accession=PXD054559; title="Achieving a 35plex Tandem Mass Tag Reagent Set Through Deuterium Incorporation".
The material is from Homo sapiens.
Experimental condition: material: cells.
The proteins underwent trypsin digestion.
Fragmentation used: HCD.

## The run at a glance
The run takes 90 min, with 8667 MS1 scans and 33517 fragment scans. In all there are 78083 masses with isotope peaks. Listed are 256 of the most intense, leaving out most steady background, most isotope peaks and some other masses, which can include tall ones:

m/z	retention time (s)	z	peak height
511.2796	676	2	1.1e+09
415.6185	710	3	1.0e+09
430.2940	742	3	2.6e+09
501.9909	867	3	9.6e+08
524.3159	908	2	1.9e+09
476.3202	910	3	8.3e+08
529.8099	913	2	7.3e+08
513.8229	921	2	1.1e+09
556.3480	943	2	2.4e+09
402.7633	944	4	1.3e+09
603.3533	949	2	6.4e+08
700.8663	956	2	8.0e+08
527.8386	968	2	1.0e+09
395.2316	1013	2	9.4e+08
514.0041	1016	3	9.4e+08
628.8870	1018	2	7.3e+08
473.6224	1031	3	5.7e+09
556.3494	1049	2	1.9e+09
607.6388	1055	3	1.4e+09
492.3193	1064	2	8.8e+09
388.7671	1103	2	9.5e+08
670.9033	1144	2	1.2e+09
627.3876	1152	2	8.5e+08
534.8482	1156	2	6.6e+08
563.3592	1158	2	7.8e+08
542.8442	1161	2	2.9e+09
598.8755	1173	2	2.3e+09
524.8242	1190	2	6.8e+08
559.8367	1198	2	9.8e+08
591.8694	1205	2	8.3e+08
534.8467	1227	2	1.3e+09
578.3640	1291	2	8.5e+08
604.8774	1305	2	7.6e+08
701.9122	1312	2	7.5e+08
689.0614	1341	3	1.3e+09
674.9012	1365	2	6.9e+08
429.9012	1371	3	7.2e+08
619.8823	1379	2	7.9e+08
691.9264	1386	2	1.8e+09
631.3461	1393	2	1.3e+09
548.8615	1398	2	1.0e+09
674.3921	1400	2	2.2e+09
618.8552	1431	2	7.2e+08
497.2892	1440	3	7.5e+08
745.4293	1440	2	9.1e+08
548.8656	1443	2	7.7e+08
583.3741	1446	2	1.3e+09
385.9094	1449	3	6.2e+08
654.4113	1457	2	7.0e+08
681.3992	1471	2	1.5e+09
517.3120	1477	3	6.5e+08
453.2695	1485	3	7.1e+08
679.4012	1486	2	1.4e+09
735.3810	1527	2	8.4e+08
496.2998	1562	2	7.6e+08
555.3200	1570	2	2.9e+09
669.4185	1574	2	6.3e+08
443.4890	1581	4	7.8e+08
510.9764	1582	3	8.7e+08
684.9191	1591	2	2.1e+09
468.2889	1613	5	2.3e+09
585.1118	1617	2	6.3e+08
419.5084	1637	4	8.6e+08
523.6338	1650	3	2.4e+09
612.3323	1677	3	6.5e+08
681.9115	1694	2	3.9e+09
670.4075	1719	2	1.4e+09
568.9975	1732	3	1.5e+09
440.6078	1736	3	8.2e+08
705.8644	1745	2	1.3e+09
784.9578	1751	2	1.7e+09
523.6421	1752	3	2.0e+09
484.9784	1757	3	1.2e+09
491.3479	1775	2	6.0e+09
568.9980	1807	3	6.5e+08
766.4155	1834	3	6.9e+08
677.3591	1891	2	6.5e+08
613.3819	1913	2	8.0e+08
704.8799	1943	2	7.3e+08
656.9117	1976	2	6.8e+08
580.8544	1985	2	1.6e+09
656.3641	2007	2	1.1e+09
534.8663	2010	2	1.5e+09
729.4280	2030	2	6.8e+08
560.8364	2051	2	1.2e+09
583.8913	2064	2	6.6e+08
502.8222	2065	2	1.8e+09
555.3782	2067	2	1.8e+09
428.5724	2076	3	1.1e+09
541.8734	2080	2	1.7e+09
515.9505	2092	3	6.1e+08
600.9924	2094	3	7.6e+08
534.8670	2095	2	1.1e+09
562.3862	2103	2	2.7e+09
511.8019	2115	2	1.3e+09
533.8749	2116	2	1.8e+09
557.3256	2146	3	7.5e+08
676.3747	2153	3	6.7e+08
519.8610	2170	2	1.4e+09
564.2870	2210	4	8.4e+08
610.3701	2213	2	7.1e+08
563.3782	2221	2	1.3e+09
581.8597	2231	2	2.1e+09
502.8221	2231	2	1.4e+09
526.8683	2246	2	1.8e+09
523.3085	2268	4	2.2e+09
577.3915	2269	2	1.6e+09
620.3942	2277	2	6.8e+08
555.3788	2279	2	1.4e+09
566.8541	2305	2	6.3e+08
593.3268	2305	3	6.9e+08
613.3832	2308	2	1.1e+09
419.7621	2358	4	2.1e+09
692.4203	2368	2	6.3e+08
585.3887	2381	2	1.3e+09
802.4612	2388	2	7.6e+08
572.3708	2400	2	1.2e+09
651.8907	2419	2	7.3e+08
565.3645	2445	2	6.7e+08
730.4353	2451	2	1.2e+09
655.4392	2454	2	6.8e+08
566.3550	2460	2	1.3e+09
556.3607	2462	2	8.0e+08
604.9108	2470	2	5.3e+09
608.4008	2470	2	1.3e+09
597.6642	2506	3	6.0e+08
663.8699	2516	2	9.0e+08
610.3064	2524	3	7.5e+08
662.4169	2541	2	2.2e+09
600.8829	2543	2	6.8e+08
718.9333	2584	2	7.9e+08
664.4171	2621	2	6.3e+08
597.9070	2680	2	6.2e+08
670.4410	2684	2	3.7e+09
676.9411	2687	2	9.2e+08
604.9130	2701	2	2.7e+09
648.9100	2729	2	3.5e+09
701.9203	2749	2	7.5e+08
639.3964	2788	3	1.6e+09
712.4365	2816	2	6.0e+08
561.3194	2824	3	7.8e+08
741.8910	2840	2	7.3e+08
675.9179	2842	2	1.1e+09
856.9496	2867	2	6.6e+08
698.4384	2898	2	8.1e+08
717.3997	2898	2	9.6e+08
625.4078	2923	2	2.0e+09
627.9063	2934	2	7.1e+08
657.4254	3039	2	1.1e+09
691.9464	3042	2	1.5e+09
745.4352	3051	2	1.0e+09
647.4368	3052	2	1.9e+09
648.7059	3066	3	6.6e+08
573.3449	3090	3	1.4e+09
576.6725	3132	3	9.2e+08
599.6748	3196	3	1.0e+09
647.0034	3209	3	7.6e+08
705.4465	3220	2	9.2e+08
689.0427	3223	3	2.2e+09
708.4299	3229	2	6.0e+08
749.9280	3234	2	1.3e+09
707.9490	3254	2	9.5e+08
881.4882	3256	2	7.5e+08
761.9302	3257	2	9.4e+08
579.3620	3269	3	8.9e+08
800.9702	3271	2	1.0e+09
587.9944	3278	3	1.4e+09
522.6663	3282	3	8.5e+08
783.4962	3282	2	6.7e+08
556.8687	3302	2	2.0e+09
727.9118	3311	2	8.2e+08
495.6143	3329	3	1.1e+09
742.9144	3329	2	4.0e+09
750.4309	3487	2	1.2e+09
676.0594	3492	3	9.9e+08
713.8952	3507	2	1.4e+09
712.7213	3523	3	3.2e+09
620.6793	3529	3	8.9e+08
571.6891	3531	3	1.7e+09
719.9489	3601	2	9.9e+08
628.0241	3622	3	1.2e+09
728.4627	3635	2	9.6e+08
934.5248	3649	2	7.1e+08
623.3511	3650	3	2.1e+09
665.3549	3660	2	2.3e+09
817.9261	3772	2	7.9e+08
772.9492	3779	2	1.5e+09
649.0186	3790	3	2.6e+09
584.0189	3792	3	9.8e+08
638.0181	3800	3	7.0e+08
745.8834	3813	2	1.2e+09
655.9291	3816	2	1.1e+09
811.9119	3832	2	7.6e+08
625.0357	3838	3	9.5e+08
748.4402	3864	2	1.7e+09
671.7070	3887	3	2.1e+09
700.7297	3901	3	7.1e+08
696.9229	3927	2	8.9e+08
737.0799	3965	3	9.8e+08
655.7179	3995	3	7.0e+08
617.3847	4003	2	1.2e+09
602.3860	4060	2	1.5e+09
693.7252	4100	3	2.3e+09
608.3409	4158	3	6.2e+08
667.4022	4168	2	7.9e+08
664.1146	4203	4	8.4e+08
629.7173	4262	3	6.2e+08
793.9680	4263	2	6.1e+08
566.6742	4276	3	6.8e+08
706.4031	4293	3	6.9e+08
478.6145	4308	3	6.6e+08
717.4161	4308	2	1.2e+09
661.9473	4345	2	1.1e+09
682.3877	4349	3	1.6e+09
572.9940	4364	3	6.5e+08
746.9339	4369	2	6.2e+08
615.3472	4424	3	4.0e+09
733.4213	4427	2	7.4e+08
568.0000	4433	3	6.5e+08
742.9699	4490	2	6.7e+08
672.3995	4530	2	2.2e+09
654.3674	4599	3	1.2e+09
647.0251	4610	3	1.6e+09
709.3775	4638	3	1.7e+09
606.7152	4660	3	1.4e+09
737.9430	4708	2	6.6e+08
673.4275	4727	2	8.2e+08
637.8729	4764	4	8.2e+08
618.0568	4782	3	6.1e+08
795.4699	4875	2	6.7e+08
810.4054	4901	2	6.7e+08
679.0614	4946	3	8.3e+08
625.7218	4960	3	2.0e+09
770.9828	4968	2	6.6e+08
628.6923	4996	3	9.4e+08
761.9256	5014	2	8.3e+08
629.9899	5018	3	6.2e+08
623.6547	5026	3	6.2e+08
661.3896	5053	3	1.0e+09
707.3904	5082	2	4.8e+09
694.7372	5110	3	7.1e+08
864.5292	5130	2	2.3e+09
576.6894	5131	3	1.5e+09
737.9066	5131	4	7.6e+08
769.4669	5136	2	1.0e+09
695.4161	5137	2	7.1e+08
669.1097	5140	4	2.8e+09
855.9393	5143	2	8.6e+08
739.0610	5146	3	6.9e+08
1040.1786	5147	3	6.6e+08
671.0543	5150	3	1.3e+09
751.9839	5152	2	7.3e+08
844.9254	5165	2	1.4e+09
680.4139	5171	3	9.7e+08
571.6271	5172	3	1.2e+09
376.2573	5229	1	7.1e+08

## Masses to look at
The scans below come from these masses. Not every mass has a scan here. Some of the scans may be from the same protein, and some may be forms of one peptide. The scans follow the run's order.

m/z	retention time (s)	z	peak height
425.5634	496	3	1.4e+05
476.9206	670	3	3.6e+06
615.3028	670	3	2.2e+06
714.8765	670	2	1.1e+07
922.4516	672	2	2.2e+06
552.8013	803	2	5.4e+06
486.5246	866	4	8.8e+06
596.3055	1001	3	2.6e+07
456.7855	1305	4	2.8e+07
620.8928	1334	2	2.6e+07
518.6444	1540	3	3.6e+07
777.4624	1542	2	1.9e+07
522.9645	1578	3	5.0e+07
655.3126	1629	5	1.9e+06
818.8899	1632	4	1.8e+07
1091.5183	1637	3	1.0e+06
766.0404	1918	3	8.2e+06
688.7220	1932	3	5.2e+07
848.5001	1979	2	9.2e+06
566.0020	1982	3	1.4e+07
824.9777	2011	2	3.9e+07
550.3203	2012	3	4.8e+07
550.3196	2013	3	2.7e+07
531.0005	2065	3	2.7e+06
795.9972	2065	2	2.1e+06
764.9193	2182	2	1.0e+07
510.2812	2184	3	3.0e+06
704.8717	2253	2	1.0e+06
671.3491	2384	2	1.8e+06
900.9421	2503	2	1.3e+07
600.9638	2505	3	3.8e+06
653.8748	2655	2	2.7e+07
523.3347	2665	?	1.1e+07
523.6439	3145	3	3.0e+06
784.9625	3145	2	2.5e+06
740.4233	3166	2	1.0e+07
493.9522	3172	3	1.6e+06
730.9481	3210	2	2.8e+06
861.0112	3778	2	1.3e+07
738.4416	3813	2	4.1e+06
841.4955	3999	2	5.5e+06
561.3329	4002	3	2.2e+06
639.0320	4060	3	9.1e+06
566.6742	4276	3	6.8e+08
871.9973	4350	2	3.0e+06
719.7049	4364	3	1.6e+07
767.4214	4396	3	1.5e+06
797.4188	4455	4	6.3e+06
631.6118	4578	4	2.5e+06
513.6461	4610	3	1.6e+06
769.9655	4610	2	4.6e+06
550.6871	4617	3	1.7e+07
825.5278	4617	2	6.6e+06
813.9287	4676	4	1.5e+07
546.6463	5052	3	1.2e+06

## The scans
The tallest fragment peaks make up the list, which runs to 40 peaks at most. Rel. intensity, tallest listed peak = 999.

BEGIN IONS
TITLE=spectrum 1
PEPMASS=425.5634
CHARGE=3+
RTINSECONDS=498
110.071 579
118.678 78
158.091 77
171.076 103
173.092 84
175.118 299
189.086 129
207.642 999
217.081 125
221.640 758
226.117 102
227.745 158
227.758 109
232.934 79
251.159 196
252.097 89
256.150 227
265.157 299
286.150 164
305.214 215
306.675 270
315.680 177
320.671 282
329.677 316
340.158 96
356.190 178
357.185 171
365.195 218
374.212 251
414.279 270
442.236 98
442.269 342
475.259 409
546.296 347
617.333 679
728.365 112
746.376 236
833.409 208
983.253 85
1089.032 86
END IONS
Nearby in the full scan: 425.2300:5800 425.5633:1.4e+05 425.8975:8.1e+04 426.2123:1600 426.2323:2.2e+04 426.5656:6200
Candidate: [+304.2071]-HSEAATAQR
Conf.: 0.99
Fragment ions: 221.640 = b1++ | 617.333 = y6 | 110.071 = imm(H) | 475.259 = y4 | 546.296 = y5 | 442.269 = b1 | 329.677 = b3++ | 265.157 = b2++ | 175.118 = y1 | 320.671 = b3-H2O++ | 414.279 = a1 | 374.212 = y3 | 746.376 = y7 | 256.150 = b2-H2O++ | 365.195 = b4++ | 305.214 = cleaved tag | 833.409 = y8 | 356.190 = b4-H2O++ | 357.185 = y3-NH3 | 286.150 = y2-NH3 | 189.086 = int. SE-CO | 217.081 = int. SE | 728.365 = y7-H2O | 442.236 = b6-H2O++ | 173.092 = int. AT | 158.091 = y1-NH3

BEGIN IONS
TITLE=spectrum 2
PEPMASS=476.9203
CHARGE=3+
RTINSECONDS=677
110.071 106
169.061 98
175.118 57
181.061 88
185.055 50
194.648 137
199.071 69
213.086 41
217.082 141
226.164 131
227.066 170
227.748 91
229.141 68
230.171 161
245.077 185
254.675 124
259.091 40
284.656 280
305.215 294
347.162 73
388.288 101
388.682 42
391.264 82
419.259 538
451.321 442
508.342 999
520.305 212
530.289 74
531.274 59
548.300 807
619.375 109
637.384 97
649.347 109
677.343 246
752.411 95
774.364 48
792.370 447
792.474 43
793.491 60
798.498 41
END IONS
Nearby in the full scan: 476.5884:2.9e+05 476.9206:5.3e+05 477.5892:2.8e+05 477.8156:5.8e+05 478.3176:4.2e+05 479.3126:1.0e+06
Candidate: [+304.2071]-NEEDEGK[+304.2071]
Conf.: 0.99
Fragment ions: 508.342 = y2 | 548.300 = b2 | 419.259 = b1 | 792.370 = b4 | 451.321 = y1 | 305.215 = cleaved tag | 677.343 = b3 | 520.305 = a2 | 245.077 = int. ED | 227.066 = int. ED-H2O | 217.082 = int. ED-CO | 226.164 = y1++ | 254.675 = y2++ | 619.375 = y3-H2O | 649.347 = a3 | 637.384 = y3 | 752.411 = y4 | 391.264 = a1 | 530.289 = b2-H2O | 531.274 = b2-NH3 | 774.364 = b4-H2O | 259.091 = int. EE

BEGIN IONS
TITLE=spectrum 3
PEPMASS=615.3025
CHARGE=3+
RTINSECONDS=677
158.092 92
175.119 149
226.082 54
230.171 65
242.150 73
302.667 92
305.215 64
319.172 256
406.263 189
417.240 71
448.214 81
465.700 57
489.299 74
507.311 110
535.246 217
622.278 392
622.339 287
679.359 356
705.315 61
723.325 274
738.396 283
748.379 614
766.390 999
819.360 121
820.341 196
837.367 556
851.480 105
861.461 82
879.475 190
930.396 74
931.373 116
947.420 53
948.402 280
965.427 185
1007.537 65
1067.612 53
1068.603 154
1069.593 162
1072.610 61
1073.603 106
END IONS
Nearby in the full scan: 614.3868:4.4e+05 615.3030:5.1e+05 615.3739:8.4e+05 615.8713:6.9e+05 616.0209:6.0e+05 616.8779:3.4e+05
Candidate: [+304.2071]-TTDGSLQNTSSEGSR
Conf.: 0.99
Fragment ions: 766.390 = b5 | 748.379 = b5-H2O | 837.367 = y8 | 622.278 = y6 | 679.359 = b4 | 622.339 = b3 | 738.396 = a5 | 948.402 = y9-NH3 | 723.325 = y7 | 319.172 = y3 | 535.246 = y5 | 820.341 = y8-NH3 | 879.475 = b6 | 406.263 = b1 | 965.427 = y9 | 175.119 = y1 | 819.360 = y8-H2O | 507.311 = b2 | 851.480 = a6 | 158.092 = y1-NH3 | 861.461 = b6-H2O | 448.214 = y4 | 489.299 = b2-H2O | 242.150 = int. LQ | 1007.537 = b7 | 305.215 = cleaved tag | 705.315 = y7-H2O | 947.420 = y9-H2O

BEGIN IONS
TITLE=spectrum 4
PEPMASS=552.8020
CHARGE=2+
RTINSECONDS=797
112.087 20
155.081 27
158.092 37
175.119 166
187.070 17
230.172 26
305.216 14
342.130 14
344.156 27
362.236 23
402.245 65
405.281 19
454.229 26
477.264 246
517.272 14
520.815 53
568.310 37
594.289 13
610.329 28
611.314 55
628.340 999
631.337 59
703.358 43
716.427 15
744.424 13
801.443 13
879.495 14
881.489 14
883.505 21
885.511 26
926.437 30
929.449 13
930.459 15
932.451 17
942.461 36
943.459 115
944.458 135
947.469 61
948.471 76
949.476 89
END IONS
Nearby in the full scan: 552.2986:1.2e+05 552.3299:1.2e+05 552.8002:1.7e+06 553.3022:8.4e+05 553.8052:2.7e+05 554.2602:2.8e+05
Candidate: [+304.2071]-GDPGLGER
Conf.: 0.99
Fragment ions: 628.340 = y6 | 477.264 = b2 | 175.119 = y1 | 631.337 = b4 | 611.314 = y6-NH3 | 158.092 = y1-NH3 | 610.329 = y6-H2O | 344.156 = y3-NH3 | 155.081 = int. PG | 454.229 = int. PGLGE | 362.236 = b1 | 112.087 = imm(R-NH3) | 187.070 = int. GE | 716.427 = a5 | 305.216 = cleaved tag | 744.424 = b5 | 801.443 = b6

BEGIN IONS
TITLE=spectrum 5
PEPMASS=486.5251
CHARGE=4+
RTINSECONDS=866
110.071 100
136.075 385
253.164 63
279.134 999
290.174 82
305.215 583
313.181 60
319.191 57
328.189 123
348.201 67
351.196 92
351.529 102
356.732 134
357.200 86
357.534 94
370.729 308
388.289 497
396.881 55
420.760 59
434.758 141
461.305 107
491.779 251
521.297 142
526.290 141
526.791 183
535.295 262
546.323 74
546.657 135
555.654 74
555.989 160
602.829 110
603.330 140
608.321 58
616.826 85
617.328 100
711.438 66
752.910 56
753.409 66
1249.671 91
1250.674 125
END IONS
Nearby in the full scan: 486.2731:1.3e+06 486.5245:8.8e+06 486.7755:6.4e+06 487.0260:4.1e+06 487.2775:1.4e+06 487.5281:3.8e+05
Candidate: [+304.2071]-R[+28.0313]GGHQNSYK[+304.2071]PY
Conf.: 0.85
Fragment ions: 279.134 = y2 | 305.215 = cleaved tag | 136.075 = imm(Y) | 370.729 = b4++ | 535.295 = b7++ | 491.779 = b6++ | 526.791 = b7-H2O++ isotope | 434.758 = b5++ | 526.290 = b7-H2O++ | 328.189 = b6+++ | 110.071 = imm(H) | 617.328 = b8++ isotope | 357.534 = b7+++ isotope | 357.200 = b7+++ | 616.826 = b8++ | 290.174 = b5+++ | 555.654 = b9+++ | 711.438 = y3

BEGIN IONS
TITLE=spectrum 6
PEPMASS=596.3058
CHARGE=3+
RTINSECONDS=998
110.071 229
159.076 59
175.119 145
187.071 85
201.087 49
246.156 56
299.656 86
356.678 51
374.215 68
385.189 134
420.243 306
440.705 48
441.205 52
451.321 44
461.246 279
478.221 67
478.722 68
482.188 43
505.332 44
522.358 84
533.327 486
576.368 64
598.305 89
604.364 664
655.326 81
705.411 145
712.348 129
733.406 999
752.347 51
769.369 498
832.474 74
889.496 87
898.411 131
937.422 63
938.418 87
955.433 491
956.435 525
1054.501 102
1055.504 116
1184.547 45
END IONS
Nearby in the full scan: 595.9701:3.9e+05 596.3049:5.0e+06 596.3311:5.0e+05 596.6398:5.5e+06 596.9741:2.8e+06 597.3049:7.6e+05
Candidate: [+304.2071]-DLAEVGEGGGHSQAR
Conf.: 0.99
Fragment ions: 733.406 = b4 | 604.364 = b3 | 956.435 = y10 isotope | 769.369 = y8 | 955.433 = y10 | 533.327 = b2 | 420.243 = b1 | 461.246 = y4 | 110.071 = imm(H) | 175.119 = y1 | 705.411 = a4 | 385.189 = y8++ | 898.411 = y9 | 712.348 = y7 | 1055.504 = y11 isotope | 1054.501 = y11 | 598.305 = y5 | 889.496 = b6 | 299.656 = y5++ | 187.071 = int. GE | 655.326 = y6 | 832.474 = b5 | 374.215 = y3 | 478.722 = y10++ isotope | 478.221 = y10++ | 576.368 = a3 | 937.422 = y10-H2O | 159.076 = int. GE-CO | 246.156 = y2 | 441.205 = y9-H2O++ isotope | 356.678 = y7++ | 752.347 = y8-NH3 | 201.087 = int. AE | 440.705 = y9-H2O++ | 505.332 = a2

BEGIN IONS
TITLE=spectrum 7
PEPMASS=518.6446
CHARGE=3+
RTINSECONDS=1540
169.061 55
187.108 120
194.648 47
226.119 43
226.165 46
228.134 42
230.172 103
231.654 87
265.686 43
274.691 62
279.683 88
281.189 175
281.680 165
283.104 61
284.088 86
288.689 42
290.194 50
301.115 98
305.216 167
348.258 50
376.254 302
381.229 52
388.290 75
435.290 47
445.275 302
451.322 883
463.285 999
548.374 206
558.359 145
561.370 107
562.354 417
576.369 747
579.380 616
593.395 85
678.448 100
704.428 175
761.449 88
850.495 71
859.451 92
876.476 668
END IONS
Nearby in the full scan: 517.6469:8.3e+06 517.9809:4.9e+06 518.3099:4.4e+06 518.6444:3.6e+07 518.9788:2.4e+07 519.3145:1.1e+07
Candidate: [+304.2071]-ASLQGDVQK[+304.2071]
Conf.: 0.99
Fragment ions: 463.285 = b2 | 451.322 = y1 | 576.369 = b3 | 876.476 = b6 | 579.380 = y2 | 562.354 = y2-NH3 | 376.254 = b1 | 445.275 = b2-H2O | 548.374 = a3 | 704.428 = b4 | 305.216 = cleaved tag | 281.680 = y2-NH3++ | 558.359 = b3-H2O | 561.370 = y2-H2O | 678.448 = y3 | 301.115 = int. QGD | 859.451 = b6-NH3 | 761.449 = b5 | 850.495 = y5 | 290.194 = y2++ | 348.258 = a1 | 435.290 = a2 | 226.165 = y1++ | 228.134 = int. VQ

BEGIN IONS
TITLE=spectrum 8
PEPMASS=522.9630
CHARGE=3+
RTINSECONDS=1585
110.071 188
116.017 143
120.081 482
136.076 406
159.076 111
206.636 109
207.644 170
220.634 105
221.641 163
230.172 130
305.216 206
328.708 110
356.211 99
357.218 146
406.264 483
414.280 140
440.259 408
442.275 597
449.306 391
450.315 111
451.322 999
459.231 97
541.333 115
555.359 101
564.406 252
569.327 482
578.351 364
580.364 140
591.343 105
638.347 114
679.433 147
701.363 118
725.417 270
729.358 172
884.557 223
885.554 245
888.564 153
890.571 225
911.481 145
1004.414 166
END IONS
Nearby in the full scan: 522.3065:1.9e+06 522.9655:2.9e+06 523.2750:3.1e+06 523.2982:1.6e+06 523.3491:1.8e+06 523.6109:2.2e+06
Candidate: [+304.2071]-HITAEMEK[+304.2071]
Conf.: 0.90
Fragment ions: 451.322 = y1 | 442.275 = b1 | 305.216 = cleaved tag | 110.071 = imm(H) | 221.641 = b1++ | 911.481 = y5 | 580.364 = y2 | 414.280 = a1 | 328.708 = b3++ | 555.359 = b2 | 356.211 = y3++

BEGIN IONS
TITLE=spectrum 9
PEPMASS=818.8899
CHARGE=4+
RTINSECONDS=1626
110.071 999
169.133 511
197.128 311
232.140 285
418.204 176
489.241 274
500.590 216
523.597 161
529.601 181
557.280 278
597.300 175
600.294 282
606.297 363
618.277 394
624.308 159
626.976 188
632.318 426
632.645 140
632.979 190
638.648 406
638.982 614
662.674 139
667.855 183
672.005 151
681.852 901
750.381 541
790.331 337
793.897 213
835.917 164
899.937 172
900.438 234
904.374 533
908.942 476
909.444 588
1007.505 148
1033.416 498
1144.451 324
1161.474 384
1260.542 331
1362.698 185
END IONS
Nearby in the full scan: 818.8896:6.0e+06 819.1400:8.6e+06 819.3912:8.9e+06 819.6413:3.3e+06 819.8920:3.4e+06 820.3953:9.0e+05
Candidate: [+304.2071]-FPDREENAVHSTEPVVQENGDEAGEGR
Conf.: 0.99
Fragment ions: 110.071 = imm(H) | 681.852 = b9++ | 638.982 = b14+++ isotope | 909.444 = b13++ isotope | 750.381 = b10++ | 904.374 = y9 | 169.133 = int. PV-CO | 1033.416 = y10 | 908.942 = b13++ | 632.318 = b8++ | 638.648 = b14+++ | 618.277 = y6 | 1161.474 = y11 | 606.297 = b13+++ | 790.331 = y8 | 1260.542 = y12 | 1144.451 = y11-NH3 | 197.128 = int. PV | 232.140 = y2 | 489.241 = y5 | 900.438 = b13-NH3++ | 500.590 = b10+++ | 793.897 = b11++ | 1362.698 = b9 | 529.601 = b11+++ | 418.204 = y4 | 899.937 = b13-H2O++

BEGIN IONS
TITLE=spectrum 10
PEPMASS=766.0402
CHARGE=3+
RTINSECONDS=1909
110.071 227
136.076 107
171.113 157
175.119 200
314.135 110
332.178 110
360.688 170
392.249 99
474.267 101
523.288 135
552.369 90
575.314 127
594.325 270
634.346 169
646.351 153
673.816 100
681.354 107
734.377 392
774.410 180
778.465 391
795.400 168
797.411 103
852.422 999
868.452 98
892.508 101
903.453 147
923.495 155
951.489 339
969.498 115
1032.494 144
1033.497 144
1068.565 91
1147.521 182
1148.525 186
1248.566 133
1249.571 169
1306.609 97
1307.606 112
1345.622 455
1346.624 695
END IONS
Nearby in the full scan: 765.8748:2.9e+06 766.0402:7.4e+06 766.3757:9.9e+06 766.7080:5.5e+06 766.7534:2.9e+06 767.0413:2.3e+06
Candidate: [+304.2071]-SMASGGGVPTDEEQATGLER
Conf.: 0.99
Fragment ions: 852.422 = b7 | 1346.624 = y12 isotope | 1345.622 = y12 | 951.489 = b8 | 594.325 = b3 | 175.119 = y1 | 1148.525 = y10 isotope | 1147.521 = y10 | 774.410 = y7 | 1249.571 = y11 isotope | 795.400 = b6 | 171.113 = int. GL | 923.495 = a8 | 646.351 = y6 | 903.453 = y8 | 1033.497 = y9 isotope | 1032.494 = y9 | 523.288 = b2 | 1248.566 = y11 | 575.314 = y5 | 314.135 = int. PTD | 681.354 = b4 | 474.267 = y4 | 392.249 = b1

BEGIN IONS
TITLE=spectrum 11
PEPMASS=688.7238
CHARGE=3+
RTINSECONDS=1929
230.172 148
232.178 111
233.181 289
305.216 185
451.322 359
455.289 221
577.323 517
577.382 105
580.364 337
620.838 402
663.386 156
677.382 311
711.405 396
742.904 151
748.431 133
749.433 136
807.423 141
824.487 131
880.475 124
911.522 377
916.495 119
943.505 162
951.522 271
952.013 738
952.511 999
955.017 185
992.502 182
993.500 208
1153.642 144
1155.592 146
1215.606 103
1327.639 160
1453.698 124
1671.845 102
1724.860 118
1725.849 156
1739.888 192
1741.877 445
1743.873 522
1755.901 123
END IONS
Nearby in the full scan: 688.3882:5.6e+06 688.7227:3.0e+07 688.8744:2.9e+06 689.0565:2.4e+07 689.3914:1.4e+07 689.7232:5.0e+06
Candidate: [+304.2071]-K[+304.2071]GDEDSLMEK[+304.2071]
Conf.: 0.99
Fragment ions: 577.323 = b5++ | 620.838 = b6++ | 711.405 = y3 | 911.522 = y5 | 451.322 = y1 | 580.364 = y2 | 677.382 = b7++ | 455.289 = b3++ | 305.216 = cleaved tag | 1327.639 = y9 | 742.904 = b8++ | 1155.592 = y7 | 1153.642 = b5 | 807.423 = b9++ | 824.487 = y4

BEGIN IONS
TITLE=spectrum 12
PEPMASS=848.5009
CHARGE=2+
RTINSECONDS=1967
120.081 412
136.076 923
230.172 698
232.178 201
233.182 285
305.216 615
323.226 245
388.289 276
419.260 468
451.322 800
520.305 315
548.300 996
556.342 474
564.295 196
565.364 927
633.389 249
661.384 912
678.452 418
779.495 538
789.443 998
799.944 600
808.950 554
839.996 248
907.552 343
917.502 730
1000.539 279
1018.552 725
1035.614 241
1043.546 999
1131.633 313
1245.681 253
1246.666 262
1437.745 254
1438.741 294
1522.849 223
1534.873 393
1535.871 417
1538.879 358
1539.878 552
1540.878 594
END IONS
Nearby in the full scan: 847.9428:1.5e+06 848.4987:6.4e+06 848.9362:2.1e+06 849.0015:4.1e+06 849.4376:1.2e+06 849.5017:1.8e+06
Candidate: [+304.2071]-NELQQTINK[+304.2071]
Conf.: 0.99
Fragment ions: 789.443 = b4 | 548.300 = b2 | 565.364 = y2 | 661.384 = b3 | 451.322 = y1 | 917.502 = b5 | 1018.552 = b6 | 305.216 = cleaved tag | 779.495 = y4 | 419.260 = b1 | 678.452 = y3 | 907.552 = y5 | 520.305 = a2 | 1131.633 = b7 | 1000.539 = b6-H2O | 1245.681 = b8 | 633.389 = a3 | 839.996 = prec-NH3++ | 1035.614 = y6

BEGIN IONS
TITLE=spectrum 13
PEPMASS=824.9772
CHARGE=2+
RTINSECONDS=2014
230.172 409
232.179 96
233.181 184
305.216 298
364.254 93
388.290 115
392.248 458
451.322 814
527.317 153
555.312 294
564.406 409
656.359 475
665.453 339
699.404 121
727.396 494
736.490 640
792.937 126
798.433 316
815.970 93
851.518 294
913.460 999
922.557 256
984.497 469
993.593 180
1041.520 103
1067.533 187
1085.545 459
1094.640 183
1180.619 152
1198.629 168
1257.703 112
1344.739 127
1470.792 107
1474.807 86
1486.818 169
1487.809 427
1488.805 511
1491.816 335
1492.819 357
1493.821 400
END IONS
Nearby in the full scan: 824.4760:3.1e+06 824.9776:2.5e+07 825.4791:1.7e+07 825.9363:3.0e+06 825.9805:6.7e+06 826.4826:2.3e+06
Candidate: [+304.2071]-SYTAADATLK[+304.2071]
Conf.: 0.99
Fragment ions: 913.460 = b6 | 451.322 = y1 | 736.490 = y4 | 727.396 = b4 | 656.359 = b3 | 984.497 = b7 | 1085.545 = b8 | 392.248 = b1 | 564.406 = y2 | 665.453 = y3 | 798.433 = b5 | 305.216 = cleaved tag | 851.518 = y5 | 555.312 = b2 | 922.557 = y6 | 1067.533 = b8-H2O | 1094.640 = y8 | 993.593 = y7 | 1198.629 = b9 | 527.317 = a2 | 1180.619 = b9-H2O | 699.404 = a4 | 1257.703 = y9 | 364.254 = a1 | 815.970 = prec-H2O++

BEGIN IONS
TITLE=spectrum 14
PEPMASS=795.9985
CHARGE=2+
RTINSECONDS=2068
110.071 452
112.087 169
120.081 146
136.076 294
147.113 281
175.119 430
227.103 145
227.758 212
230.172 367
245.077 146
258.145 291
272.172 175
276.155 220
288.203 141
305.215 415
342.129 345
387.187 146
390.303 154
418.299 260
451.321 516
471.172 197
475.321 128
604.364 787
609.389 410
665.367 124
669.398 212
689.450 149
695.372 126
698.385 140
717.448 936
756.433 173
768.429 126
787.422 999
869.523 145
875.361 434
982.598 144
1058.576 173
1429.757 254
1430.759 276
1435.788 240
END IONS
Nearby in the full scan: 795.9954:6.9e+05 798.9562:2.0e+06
Candidate: [+304.2071]-LHNSLIGTK[+304.2071]
Conf.: 0.99
Fragment ions: 451.321 = y1 | 110.071 = imm(H) | 305.215 = cleaved tag | 609.389 = y3 | 418.299 = b1 | 669.398 = b3 | 756.433 = b4 | 390.303 = a1 | 869.523 = b5 | 982.598 = b6

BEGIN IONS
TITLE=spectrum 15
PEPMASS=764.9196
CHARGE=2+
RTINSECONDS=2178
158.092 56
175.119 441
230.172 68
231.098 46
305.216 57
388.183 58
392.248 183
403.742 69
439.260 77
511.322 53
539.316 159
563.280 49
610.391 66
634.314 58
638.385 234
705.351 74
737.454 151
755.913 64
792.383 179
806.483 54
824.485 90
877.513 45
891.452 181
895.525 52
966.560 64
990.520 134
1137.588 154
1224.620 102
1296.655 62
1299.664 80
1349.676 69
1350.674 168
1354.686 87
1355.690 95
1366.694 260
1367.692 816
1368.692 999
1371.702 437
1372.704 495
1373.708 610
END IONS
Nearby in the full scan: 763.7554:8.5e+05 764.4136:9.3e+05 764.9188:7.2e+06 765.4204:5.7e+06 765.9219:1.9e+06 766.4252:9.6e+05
Candidate: [+304.2071]-SFVVSAASATER
Conf.: 0.99
Fragment ions: 175.119 = y1 | 638.385 = b3 | 392.248 = b1 | 891.452 = y9 | 792.383 = y8 | 539.316 = b2 | 1137.588 = y11 | 737.454 = b4 | 990.520 = y10 | 824.485 = b5 | 705.351 = y7 | 610.391 = a3 | 755.913 = prec-H2O++ | 966.560 = b7 | 388.183 = y3-NH3 | 634.314 = y6 | 305.216 = cleaved tag | 158.092 = y1-NH3 | 806.483 = b5-H2O | 511.322 = a2 | 895.525 = b6 | 563.280 = y5 | 877.513 = b6-H2O

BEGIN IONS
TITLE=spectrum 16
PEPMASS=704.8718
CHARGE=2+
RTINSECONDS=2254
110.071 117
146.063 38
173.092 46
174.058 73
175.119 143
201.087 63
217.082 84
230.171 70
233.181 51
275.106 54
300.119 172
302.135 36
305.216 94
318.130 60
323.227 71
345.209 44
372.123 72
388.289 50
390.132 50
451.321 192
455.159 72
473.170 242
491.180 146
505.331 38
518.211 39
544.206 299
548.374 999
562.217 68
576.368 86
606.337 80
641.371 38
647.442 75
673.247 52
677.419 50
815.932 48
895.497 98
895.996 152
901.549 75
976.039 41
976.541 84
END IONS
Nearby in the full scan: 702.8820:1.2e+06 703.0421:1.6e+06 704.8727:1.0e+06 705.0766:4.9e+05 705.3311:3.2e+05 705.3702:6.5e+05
Candidate: [+42.0106]-MTDTAEAVPK[+304.2071]
Conf.: 0.99
Fragment ions: 548.374 = y2 | 544.206 = b5-H2O | 473.170 = b4-H2O | 451.321 = y1 | 300.119 = int. TDT-H2O | 491.180 = b4 | 305.216 = cleaved tag | 217.082 = int. TD | 647.442 = y3 | 174.058 = b1 | 372.123 = b3-H2O | 562.217 = b5 | 201.087 = int. AE | 318.130 = int. TDT | 275.106 = b2 | 673.247 = b6-H2O | 390.132 = b3 | 173.092 = int. TA | 146.063 = a1 | 302.135 = int. TAE

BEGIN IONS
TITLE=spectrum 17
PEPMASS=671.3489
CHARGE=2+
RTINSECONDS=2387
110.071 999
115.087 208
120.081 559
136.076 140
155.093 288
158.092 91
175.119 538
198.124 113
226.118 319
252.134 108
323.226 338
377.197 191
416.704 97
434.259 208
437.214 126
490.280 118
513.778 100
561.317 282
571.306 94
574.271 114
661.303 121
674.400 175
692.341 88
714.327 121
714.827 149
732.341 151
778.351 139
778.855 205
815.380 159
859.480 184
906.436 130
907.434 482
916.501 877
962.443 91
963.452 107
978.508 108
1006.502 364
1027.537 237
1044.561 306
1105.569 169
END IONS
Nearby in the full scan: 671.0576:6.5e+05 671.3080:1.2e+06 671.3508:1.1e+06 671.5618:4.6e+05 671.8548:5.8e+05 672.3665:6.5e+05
Candidate: [+42.0106]-ASPQGGQIAIAMR
Conf.: 0.99
Fragment ions: 916.501 = y9 | 175.119 = y1 | 1044.561 = y10 | 561.317 = y5 | 1027.537 = y10-NH3 | 377.197 = y3 | 859.480 = y8 | 674.400 = y6 | 490.280 = y4 | 571.306 = y11++ | 158.092 = y1-NH3

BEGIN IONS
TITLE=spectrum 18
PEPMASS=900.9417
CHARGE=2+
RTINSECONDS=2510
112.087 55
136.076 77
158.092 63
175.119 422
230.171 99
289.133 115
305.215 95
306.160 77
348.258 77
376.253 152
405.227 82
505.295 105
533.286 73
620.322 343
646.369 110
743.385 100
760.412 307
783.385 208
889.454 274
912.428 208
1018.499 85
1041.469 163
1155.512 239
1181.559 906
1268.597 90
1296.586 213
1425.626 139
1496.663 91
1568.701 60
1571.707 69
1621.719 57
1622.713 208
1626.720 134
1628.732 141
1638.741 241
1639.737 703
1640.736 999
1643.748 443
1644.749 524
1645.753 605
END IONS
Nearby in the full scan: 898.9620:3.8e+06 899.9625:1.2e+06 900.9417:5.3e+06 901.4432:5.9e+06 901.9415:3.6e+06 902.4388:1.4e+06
Candidate: [+304.2071]-AEDYEENLQVMR
Conf.: 0.99
Fragment ions: 1181.559 = y9 | 175.119 = y1 | 620.322 = b3 | 760.412 = y6 | 889.454 = y7 | 1155.512 = b7 | 1296.586 = y10 | 912.428 = b5 | 783.385 = b4 | 1041.469 = b6 | 376.253 = b1 | 1425.626 = y11 | 289.133 = y2-NH3 | 646.369 = y5 | 505.295 = b2 | 743.385 = y6-NH3 | 305.215 = cleaved tag | 1268.597 = b8 | 1018.499 = y8 | 405.227 = y3 | 306.160 = y2 | 136.076 = imm(Y) | 348.258 = a1 | 533.286 = y4 | 158.092 = y1-NH3 | 112.087 = imm(R-NH3)

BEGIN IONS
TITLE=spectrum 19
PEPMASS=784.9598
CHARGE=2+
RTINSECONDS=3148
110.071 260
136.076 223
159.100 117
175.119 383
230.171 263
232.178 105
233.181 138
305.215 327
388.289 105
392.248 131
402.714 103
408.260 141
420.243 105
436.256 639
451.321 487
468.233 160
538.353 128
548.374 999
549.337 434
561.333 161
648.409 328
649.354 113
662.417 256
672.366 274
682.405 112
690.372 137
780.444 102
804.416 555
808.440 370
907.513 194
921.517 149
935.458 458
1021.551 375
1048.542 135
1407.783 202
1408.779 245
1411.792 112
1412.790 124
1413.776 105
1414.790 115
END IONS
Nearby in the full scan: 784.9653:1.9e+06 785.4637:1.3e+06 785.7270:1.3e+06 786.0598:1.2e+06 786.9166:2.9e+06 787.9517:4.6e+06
Candidate: [+304.2071]-MIVC[+57.0215]VNPK[+304.2071]
Conf.: 0.99
Fragment ions: 548.374 = y2 | 436.256 = b1 | 451.321 = y1 | 549.337 = b2 | 1021.551 = b6 | 808.440 = b4 | 648.409 = b3 | 305.215 = cleaved tag | 662.417 = y3 | 907.513 = b5 | 921.517 = y5 | 408.260 = a1 | 780.444 = a4

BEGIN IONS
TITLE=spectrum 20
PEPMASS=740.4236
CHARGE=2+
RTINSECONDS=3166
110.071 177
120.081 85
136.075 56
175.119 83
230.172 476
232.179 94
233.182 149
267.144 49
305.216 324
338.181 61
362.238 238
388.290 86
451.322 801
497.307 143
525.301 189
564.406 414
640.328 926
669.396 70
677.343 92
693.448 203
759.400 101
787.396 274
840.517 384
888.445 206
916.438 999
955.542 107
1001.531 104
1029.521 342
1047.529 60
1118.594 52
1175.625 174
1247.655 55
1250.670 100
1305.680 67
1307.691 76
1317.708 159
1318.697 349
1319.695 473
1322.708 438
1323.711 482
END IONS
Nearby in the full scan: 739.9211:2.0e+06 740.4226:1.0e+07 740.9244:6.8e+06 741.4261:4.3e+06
Candidate: [+304.2071]-GYDFEIK[+304.2071]
Conf.: 0.99
Fragment ions: 916.438 = b5 | 640.328 = b3 | 451.322 = y1 | 564.406 = y2 | 840.517 = y4 | 1029.521 = b6 | 305.216 = cleaved tag | 787.396 = b4 | 362.238 = b1 | 888.445 = a5 | 693.448 = y3 | 525.301 = b2 | 497.307 = a2 | 955.542 = y5 | 1001.531 = a6 | 759.400 = a4 | 120.081 = imm(F) | 136.075 = imm(Y)

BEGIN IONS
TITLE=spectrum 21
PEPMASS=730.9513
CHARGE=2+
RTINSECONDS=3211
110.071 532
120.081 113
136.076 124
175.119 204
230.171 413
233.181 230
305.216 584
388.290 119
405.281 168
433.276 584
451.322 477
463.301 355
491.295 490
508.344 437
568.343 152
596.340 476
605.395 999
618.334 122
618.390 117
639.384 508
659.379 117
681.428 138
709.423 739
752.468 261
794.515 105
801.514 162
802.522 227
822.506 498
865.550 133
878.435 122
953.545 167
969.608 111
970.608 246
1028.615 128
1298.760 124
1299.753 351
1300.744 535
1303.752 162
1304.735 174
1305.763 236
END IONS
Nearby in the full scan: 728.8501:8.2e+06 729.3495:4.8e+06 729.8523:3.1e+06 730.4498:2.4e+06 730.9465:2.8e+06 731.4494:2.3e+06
Candidate: [+304.2071]-QYLIMGK[+304.2071]
Conf.: 0.90
Fragment ions: 709.423 = b3 | 305.216 = cleaved tag | 433.276 = b1 | 639.384 = y3 | 822.506 = b4 | 451.322 = y1 | 596.340 = b2 | 508.344 = y2 | 752.468 = y4 | 405.281 = a1 | 953.545 = b5 | 568.343 = a2 | 681.428 = a3 | 865.550 = y5 | 1028.615 = y6 | 136.076 = imm(Y) | 794.515 = a4

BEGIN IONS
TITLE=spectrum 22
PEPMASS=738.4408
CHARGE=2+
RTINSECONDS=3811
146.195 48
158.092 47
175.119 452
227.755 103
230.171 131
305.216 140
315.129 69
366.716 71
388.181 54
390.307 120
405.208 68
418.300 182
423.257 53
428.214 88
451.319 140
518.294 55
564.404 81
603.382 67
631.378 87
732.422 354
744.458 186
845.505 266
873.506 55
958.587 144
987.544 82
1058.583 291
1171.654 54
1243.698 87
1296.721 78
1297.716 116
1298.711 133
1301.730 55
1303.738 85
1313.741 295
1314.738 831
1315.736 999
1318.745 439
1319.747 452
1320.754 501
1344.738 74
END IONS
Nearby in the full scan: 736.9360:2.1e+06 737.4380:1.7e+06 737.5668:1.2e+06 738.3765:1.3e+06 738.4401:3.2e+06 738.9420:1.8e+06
Candidate: [+304.2071]-IANELLLTER
Conf.: 0.99
Fragment ions: 175.119 = y1 | 732.422 = b4 | 1058.583 = y9 | 845.505 = b5 | 744.458 = y6 | 418.300 = b1 | 958.587 = b6 | 305.216 = cleaved tag | 390.307 = a1 | 428.214 = int. ANEL | 631.378 = y5 | 987.544 = y8 | 315.129 = int. ANE | 405.208 = y3 | 603.382 = b3 | 873.506 = y7 | 518.294 = y4 | 388.181 = y3-NH3 | 158.092 = y1-NH3

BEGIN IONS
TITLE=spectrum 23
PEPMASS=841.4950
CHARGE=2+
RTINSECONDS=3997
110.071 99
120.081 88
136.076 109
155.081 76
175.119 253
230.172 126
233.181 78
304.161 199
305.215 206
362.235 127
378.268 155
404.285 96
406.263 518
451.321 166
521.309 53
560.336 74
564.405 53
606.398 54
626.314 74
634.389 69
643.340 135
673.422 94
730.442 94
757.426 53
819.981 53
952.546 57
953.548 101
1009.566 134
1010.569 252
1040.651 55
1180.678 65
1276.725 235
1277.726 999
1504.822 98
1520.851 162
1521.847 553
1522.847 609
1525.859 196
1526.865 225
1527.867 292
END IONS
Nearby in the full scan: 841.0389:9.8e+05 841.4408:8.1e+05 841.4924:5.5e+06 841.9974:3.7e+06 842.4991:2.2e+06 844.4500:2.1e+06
Candidate: [+304.2071]-TPGIGPVLPLEER
Conf.: 0.99
Fragment ions: 406.263 = b1 | 175.119 = y1 | 1276.725 = y12 | 305.215 = cleaved tag | 304.161 = y2 | 378.268 = a1 | 643.340 = y5 | 1009.566 = y9 | 730.442 = b5 | 673.422 = b4 | 626.314 = y5-NH3 | 560.336 = b3 | 952.546 = y8 | 521.309 = int. PGIGPV

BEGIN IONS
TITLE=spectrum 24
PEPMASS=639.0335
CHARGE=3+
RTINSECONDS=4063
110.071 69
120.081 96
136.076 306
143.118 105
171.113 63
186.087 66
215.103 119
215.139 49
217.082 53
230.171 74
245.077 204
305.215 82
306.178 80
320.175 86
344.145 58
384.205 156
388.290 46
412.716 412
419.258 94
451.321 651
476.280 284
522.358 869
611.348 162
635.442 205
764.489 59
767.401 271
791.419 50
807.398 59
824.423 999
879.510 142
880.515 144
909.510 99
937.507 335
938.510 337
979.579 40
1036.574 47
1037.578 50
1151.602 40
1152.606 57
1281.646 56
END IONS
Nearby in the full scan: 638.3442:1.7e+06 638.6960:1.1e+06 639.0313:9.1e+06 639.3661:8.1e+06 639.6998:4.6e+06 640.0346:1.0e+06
Candidate: [+304.2071]-NGYQGLVDELAK[+304.2071]
Conf.: 0.99
Fragment ions: 824.423 = b5 | 522.358 = y2 | 451.321 = y1 | 938.510 = b6 isotope | 937.507 = b6 | 136.076 = imm(Y) | 476.280 = b2 | 767.401 = b4 | 635.442 = y3 | 245.077 = int. DE | 611.348 = a3 | 880.515 = y5 isotope | 879.510 = y5 | 215.103 = int. VD | 143.118 = int. GL-CO | 909.510 = a6 | 419.258 = b1 | 305.215 = cleaved tag | 186.087 = int. QG | 171.113 = int. GL | 807.398 = b5-NH3 | 764.489 = y4 | 344.145 = int. VDE | 1152.606 = b8 isotope | 217.082 = int. DE-CO | 1037.578 = b7 isotope | 1036.574 = b7 | 1151.602 = b8

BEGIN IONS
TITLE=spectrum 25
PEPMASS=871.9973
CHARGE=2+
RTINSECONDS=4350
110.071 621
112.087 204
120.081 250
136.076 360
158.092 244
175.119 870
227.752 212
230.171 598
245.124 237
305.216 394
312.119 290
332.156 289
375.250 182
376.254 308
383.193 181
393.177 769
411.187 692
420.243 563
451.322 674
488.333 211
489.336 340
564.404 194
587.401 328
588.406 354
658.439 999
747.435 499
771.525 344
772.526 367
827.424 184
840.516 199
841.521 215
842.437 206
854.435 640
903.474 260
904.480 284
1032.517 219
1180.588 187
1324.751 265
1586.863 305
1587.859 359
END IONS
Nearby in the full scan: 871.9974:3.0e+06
Candidate: [+304.2071]-DGPTLDEFLK[+304.2071]
Conf.: 0.99
Fragment ions: 451.322 = y1 | 420.243 = b1 | 305.216 = cleaved tag | 904.480 = b6 isotope | 903.474 = b6 | 120.081 = imm(F) | 1032.517 = b7 | 841.521 = y4 isotope | 840.516 = y4 | 564.404 = y2

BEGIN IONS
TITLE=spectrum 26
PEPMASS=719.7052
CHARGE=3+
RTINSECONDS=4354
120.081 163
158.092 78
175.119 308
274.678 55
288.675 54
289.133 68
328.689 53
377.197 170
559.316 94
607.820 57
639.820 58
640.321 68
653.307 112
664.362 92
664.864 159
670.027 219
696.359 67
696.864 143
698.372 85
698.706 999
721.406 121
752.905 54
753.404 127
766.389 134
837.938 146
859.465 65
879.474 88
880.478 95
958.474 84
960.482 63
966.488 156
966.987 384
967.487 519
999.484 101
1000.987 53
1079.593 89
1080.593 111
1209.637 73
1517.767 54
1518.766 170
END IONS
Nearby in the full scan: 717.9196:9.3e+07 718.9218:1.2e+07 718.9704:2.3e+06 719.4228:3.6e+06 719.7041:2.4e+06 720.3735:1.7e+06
Candidate: [+304.2071]-DRPM[+15.9949]EESLLLFEAMR
Conf.: 0.99
Fragment ions: 175.119 = y1 | 377.197 = y3 | 120.081 = imm(F) | 766.389 = y6 | 653.307 = y5 | 1080.593 = y9 isotope | 880.478 = y7 isotope | 559.316 = b2-NH3 | 1079.593 = y9 | 879.474 = y7 | 698.372 = prec-CH4SO+++ | 158.092 = y1-NH3 | 640.321 = b8++ isotope | 289.133 = y2-NH3 | 696.359 = b9++ | 639.820 = b8++ | 288.675 = b2++ | 1517.767 = y13-CH4SO | 752.905 = b10++ | 328.689 = b3-NH3++

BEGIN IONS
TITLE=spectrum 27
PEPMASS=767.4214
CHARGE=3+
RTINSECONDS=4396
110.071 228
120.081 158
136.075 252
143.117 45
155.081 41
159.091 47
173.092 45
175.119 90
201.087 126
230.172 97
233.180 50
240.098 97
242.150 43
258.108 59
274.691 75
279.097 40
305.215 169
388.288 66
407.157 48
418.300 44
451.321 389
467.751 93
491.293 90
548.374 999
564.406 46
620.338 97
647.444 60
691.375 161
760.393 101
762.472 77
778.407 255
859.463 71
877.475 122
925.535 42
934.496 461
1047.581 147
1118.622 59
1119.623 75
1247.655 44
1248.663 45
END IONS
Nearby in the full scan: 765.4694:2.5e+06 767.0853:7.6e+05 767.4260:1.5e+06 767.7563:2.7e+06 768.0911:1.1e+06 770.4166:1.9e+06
Candidate: [+304.2071]-WEASVGLAEQYDVPK[+304.2071]
Conf.: 0.99
Fragment ions: 548.374 = y2 | 934.496 = b6 | 451.321 = y1 | 778.407 = b4 | 136.075 = imm(Y) | 305.215 = cleaved tag | 691.375 = b3 | 1047.581 = b7 | 201.087 = int. EA | 877.475 = b5 | 760.393 = b4-H2O | 240.098 = int. EQ-H2O | 620.338 = b2 | 491.293 = b1 | 762.472 = y4 | 274.691 = y2++ | 1119.623 = b8 isotope | 859.463 = b5-H2O | 647.444 = y3 | 1118.622 = b8 | 258.108 = int. EQ | 407.157 = int. QYD | 159.091 = imm(W) | 1248.663 = b9 isotope | 173.092 = int. EA-CO | 1247.655 = b9 | 242.150 = int. GLA | 925.535 = y5 | 279.097 = int. YD

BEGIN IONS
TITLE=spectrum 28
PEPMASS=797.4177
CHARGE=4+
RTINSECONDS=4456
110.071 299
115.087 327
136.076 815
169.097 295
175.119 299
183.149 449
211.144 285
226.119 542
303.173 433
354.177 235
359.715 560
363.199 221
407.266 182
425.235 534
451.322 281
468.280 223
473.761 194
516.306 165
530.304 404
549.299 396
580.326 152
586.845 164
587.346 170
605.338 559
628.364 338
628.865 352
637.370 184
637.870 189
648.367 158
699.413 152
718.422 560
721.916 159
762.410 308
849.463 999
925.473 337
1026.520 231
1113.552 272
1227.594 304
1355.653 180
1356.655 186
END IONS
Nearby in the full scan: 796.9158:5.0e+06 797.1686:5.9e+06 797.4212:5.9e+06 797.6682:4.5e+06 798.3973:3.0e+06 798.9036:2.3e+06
Candidate: [+304.2071]-YHLMPIITPAYPQQNSTYNVSTSTR
Conf.: 0.90
Fragment ions: 849.463 = b4 | 136.076 = imm(Y) | 359.715 = b3++ | 718.422 = b3 | 605.338 = b2 | 226.119 = int. PQ | 425.235 = b4++ | 183.149 = int. PI-CO | 303.173 = b2++ | 530.304 = b6++ | 628.865 = b8-H2O++ isotope | 628.364 = b8-H2O++ | 175.119 = y1 | 110.071 = imm(H) | 169.097 = int. PA | 211.144 = int. PI | 354.177 = int. PQQ | 468.280 = b1 | 363.199 = y3 | 473.761 = b5++ | 637.870 = b8++ isotope | 637.370 = b8++ | 587.346 = b7++ isotope | 586.845 = b7++

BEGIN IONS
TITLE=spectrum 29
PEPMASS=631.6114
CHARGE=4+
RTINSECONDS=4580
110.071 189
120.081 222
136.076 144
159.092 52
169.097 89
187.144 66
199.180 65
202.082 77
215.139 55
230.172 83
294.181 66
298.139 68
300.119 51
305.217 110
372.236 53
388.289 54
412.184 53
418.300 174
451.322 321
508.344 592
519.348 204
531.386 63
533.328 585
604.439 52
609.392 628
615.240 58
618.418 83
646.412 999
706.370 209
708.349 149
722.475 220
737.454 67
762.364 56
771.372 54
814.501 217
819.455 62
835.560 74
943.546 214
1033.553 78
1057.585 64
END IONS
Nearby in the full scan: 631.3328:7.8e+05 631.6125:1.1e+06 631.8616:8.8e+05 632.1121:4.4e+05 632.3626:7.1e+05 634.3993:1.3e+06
Candidate: [+304.2071]-IDLPAENSNSETIIITGK[+304.2071]
Conf.: 0.99
Fragment ions: 646.412 = b3 | 609.392 = y3 | 508.344 = y2 | 533.328 = b2 | 451.322 = y1 | 722.475 = y4 | 814.501 = b5 | 943.546 = b6 | 418.300 = b1 | 305.217 = cleaved tag | 169.097 = int. PA | 618.418 = a3 | 202.082 = int. NS | 835.560 = y5 | 298.139 = int. PAE | 187.144 = int. TI-CO | 1057.585 = b7 | 215.139 = int. TI | 412.184 = int. PAEN

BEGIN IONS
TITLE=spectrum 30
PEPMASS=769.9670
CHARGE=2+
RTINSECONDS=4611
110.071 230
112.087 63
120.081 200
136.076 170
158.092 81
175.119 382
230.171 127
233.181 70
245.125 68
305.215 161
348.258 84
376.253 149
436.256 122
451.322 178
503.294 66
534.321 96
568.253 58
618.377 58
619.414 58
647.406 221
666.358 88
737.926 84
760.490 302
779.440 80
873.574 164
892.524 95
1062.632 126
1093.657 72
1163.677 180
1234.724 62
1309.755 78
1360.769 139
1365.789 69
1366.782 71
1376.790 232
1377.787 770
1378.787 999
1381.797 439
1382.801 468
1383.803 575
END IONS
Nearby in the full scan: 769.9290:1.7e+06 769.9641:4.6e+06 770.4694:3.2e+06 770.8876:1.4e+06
Candidate: [+304.2071]-ATGILLYGLASR
Conf.: 0.99
Fragment ions: 175.119 = y1 | 760.490 = b5 | 647.406 = b4 | 1163.677 = y11 | 136.076 = imm(Y) | 873.574 = b6 | 305.215 = cleaved tag | 376.253 = b1 | 1062.632 = y10 | 534.321 = b3 | 892.524 = y8 | 666.358 = y6 | 348.258 = a1 | 158.092 = y1-NH3 | 779.440 = y7 | 1093.657 = b8 | 245.125 = y2-NH3 | 503.294 = y5 | 112.087 = imm(R-NH3) | 619.414 = a4

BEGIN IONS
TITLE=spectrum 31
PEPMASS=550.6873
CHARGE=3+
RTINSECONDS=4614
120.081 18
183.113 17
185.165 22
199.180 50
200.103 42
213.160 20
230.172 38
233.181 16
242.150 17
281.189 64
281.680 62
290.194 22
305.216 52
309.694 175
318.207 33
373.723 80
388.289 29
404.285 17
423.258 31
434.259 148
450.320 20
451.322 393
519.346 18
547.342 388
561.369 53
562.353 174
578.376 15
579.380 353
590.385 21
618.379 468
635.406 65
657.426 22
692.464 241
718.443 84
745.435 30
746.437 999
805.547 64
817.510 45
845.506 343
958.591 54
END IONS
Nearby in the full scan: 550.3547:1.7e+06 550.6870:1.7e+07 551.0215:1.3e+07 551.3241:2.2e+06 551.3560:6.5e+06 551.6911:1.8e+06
Candidate: [+304.2071]-ELAQVLLQK[+304.2071]
Conf.: 0.99
Fragment ions: 746.437 = b4 | 618.379 = b3 | 451.322 = y1 | 547.342 = b2 | 579.380 = y2 | 845.506 = b5 | 692.464 = y3 | 562.353 = y2-NH3 | 434.259 = b1 | 718.443 = a4 | 805.547 = y4 | 281.680 = y2-NH3++ | 958.591 = b6 | 561.369 = y2-H2O | 305.216 = cleaved tag | 817.510 = a5 | 200.103 = int. AQ | 290.194 = y2++ | 185.165 = int. VL-CO | 590.385 = a3 | 213.160 = int. VL | 519.346 = a2 | 242.150 = int. LQ

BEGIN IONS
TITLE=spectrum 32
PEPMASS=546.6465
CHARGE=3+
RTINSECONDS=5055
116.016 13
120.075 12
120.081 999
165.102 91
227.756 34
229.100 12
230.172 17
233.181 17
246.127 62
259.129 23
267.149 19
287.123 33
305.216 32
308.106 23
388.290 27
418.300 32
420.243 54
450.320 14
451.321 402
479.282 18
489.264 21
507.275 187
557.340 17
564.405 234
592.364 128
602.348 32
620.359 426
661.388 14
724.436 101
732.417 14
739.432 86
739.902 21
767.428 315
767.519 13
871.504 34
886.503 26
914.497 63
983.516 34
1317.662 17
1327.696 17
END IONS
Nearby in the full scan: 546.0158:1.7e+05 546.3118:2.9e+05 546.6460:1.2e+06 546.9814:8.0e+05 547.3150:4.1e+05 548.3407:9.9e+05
Candidate: [+304.2071]-DSLFFC[+57.0215]LK[+304.2071]
Conf.: 0.99
Fragment ions: 120.081 = imm(F) | 620.359 = b3 | 451.321 = y1 | 767.428 = b4 | 564.405 = y2 | 507.275 = b2 | 592.364 = a3 | 724.436 = y3 | 739.432 = a4 | 914.497 = b5 | 420.243 = b1 | 871.504 = y4 | 305.216 = cleaved tag | 602.348 = b3-H2O | 886.503 = a5 | 308.106 = int. FC[+57.0215] | 489.264 = b2-H2O | 479.282 = a2

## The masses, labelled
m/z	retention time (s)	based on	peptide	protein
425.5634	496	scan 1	[+304.2071]-HSEAATAQR	HNRNPD
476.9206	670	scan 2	[+304.2071]-NEEDEGK[+304.2071]	a variant or close relative of HNRNPD
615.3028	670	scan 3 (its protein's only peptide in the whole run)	[+304.2071]-TTDGSLQNTSSEGSR	a variant or close relative of FMR1 (rests on one peptide)
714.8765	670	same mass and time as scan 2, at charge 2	[+304.2071]-NEEDEGK[+304.2071]	a variant or close relative of HNRNPD
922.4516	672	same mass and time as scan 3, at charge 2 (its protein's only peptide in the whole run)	[+304.2071]-TTDGSLQNTSSEGSR	a variant or close relative of FMR1 (rests on one peptide)
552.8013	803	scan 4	[+304.2071]-GDPGLGER	TNKS1BP1
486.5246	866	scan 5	[+304.2071]-R[+28.0313]GGHQNSYK[+304.2071]PY	HNRNPD
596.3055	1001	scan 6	[+304.2071]-DLAEVGEGGGHSQAR	TNKS1BP1
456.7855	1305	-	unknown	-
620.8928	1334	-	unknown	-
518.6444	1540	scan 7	[+304.2071]-ASLQGDVQK[+304.2071]	NDC80
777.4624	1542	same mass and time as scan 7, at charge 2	[+304.2071]-ASLQGDVQK[+304.2071]	NDC80
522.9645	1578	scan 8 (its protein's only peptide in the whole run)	[+304.2071]-HITAEMEK[+304.2071]	SDK2 (rests on one peptide)
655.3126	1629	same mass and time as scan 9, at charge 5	[+304.2071]-FPDREENAVHSTEPVVQENGDEAGEGR	HDLBP
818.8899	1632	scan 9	[+304.2071]-FPDREENAVHSTEPVVQENGDEAGEGR	HDLBP
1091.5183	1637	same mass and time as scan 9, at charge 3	[+304.2071]-FPDREENAVHSTEPVVQENGDEAGEGR	HDLBP
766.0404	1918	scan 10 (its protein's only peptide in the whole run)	[+304.2071]-SMASGGGVPTDEEQATGLER	COX5B (rests on one peptide)
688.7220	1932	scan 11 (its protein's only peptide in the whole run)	[+304.2071]-K[+304.2071]GDEDSLMEK[+304.2071]	DNMBP (rests on one peptide)
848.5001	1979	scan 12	[+304.2071]-NELQQTINK[+304.2071]	NDC80
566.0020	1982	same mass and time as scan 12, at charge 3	[+304.2071]-NELQQTINK[+304.2071]	NDC80
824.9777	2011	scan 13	[+304.2071]-SYTAADATLK[+304.2071]	UBA6
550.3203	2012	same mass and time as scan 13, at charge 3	[+304.2071]-SYTAADATLK[+304.2071]	UBA6
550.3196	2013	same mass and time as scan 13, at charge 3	[+304.2071]-SYTAADATLK[+304.2071]	UBA6
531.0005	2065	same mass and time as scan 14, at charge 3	[+304.2071]-LHNSLIGTK[+304.2071]	HDLBP
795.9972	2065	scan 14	[+304.2071]-LHNSLIGTK[+304.2071]	HDLBP
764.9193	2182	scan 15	[+304.2071]-SFVVSAASATER	PLEKHF1
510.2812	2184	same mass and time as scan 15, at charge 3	[+304.2071]-SFVVSAASATER	PLEKHF1
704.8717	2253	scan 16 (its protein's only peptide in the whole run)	[+42.0106]-MTDTAEAVPK[+304.2071]	RAMAC (rests on one peptide)
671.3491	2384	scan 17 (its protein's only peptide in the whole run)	[+42.0106]-ASPQGGQIAIAMR	PCGF1 (rests on one peptide)
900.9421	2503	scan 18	[+304.2071]-AEDYEENLQVMR	KIF23
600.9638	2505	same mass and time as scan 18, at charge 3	[+304.2071]-AEDYEENLQVMR	KIF23
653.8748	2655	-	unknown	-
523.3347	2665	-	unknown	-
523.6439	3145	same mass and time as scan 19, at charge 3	[+304.2071]-MIVC[+57.0215]VNPK[+304.2071]	KIF23
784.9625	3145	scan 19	[+304.2071]-MIVC[+57.0215]VNPK[+304.2071]	KIF23
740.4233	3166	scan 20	[+304.2071]-GYDFEIK[+304.2071]	NDC80
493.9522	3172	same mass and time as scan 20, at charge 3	[+304.2071]-GYDFEIK[+304.2071]	NDC80
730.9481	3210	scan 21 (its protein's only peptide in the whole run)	[+304.2071]-QYLIMGK[+304.2071]	C5 (rests on one peptide)
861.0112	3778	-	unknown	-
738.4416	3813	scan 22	[+304.2071]-IANELLLTER	FGD4
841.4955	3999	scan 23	[+304.2071]-TPGIGPVLPLEER	FGD4
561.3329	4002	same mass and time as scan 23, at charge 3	[+304.2071]-TPGIGPVLPLEER	FGD4
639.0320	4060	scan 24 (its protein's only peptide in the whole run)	[+304.2071]-NGYQGLVDELAK[+304.2071]	IQGAP3 (rests on one peptide)
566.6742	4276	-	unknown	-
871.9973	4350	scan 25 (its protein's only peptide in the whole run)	[+304.2071]-DGPTLDEFLK[+304.2071]	NYNRIN (rests on one peptide)
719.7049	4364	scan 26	[+304.2071]-DRPM[+15.9949]EESLLLFEAMR	QARS1
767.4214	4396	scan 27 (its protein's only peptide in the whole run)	[+304.2071]-WEASVGLAEQYDVPK[+304.2071]	NSD1 (rests on one peptide)
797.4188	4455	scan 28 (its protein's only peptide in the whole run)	[+304.2071]-YHLMPIITPAYPQQNSTYNVSTSTR	PAPOLG (rests on one peptide)
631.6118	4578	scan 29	[+304.2071]-IDLPAENSNSETIIITGK[+304.2071]	HDLBP
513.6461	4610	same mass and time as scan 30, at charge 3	[+304.2071]-ATGILLYGLASR	QARS1
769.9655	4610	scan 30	[+304.2071]-ATGILLYGLASR	QARS1
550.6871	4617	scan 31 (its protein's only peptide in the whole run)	[+304.2071]-ELAQVLLQK[+304.2071]	MMAA (rests on one peptide)
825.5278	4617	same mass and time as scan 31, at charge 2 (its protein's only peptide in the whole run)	[+304.2071]-ELAQVLLQK[+304.2071]	MMAA (rests on one peptide)
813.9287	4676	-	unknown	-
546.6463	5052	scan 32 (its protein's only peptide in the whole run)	[+304.2071]-DSLFFC[+57.0215]LK[+304.2071]	FANCA (rests on one peptide)

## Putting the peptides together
- Scans 1, 2 and 5: 3 peptides of Heterogeneous nuclear ribonucleoprotein D0 (HNRNPD, Q14103) or of its close relatives.
- Scans 4 and 6: 2 peptides of 182 kDa tankyrase-1-binding protein (TNKS1BP1, Q9C0C2). These scans cover residues 765-772 and 1237-1251 of its 1729 residues.
- Scans 7, 12 and 20: 3 peptides of Kinetochore protein NDC80 homolog (NDC80, O14777). These scans cover residues 301-309, 374-382 and 434-440 of its 642 residues.
- Scans 9, 14 and 29: 3 peptides of Vigilin (HDLBP, Q00341). These scans cover residues 615-632, 664-672 and 909-935 of its 1268 residues.
- Scans 18 and 19: 2 peptides of Kinesin-like protein KIF23 (KIF23, Q02241). These scans cover residues 409-428 of its 960 residues.
- Scans 22 and 23: 2 peptides of FYVE, RhoGEF and PH domain-containing protein 4 (FGD4, Q96M96). These scans cover residues 158-170 and 210-219 of its 766 residues.
- Scans 26 and 30: 2 peptides of Glutamine--tRNA ligase (QARS1, P47897). These scans cover residues 51-62 and 377-391 of its 775 residues.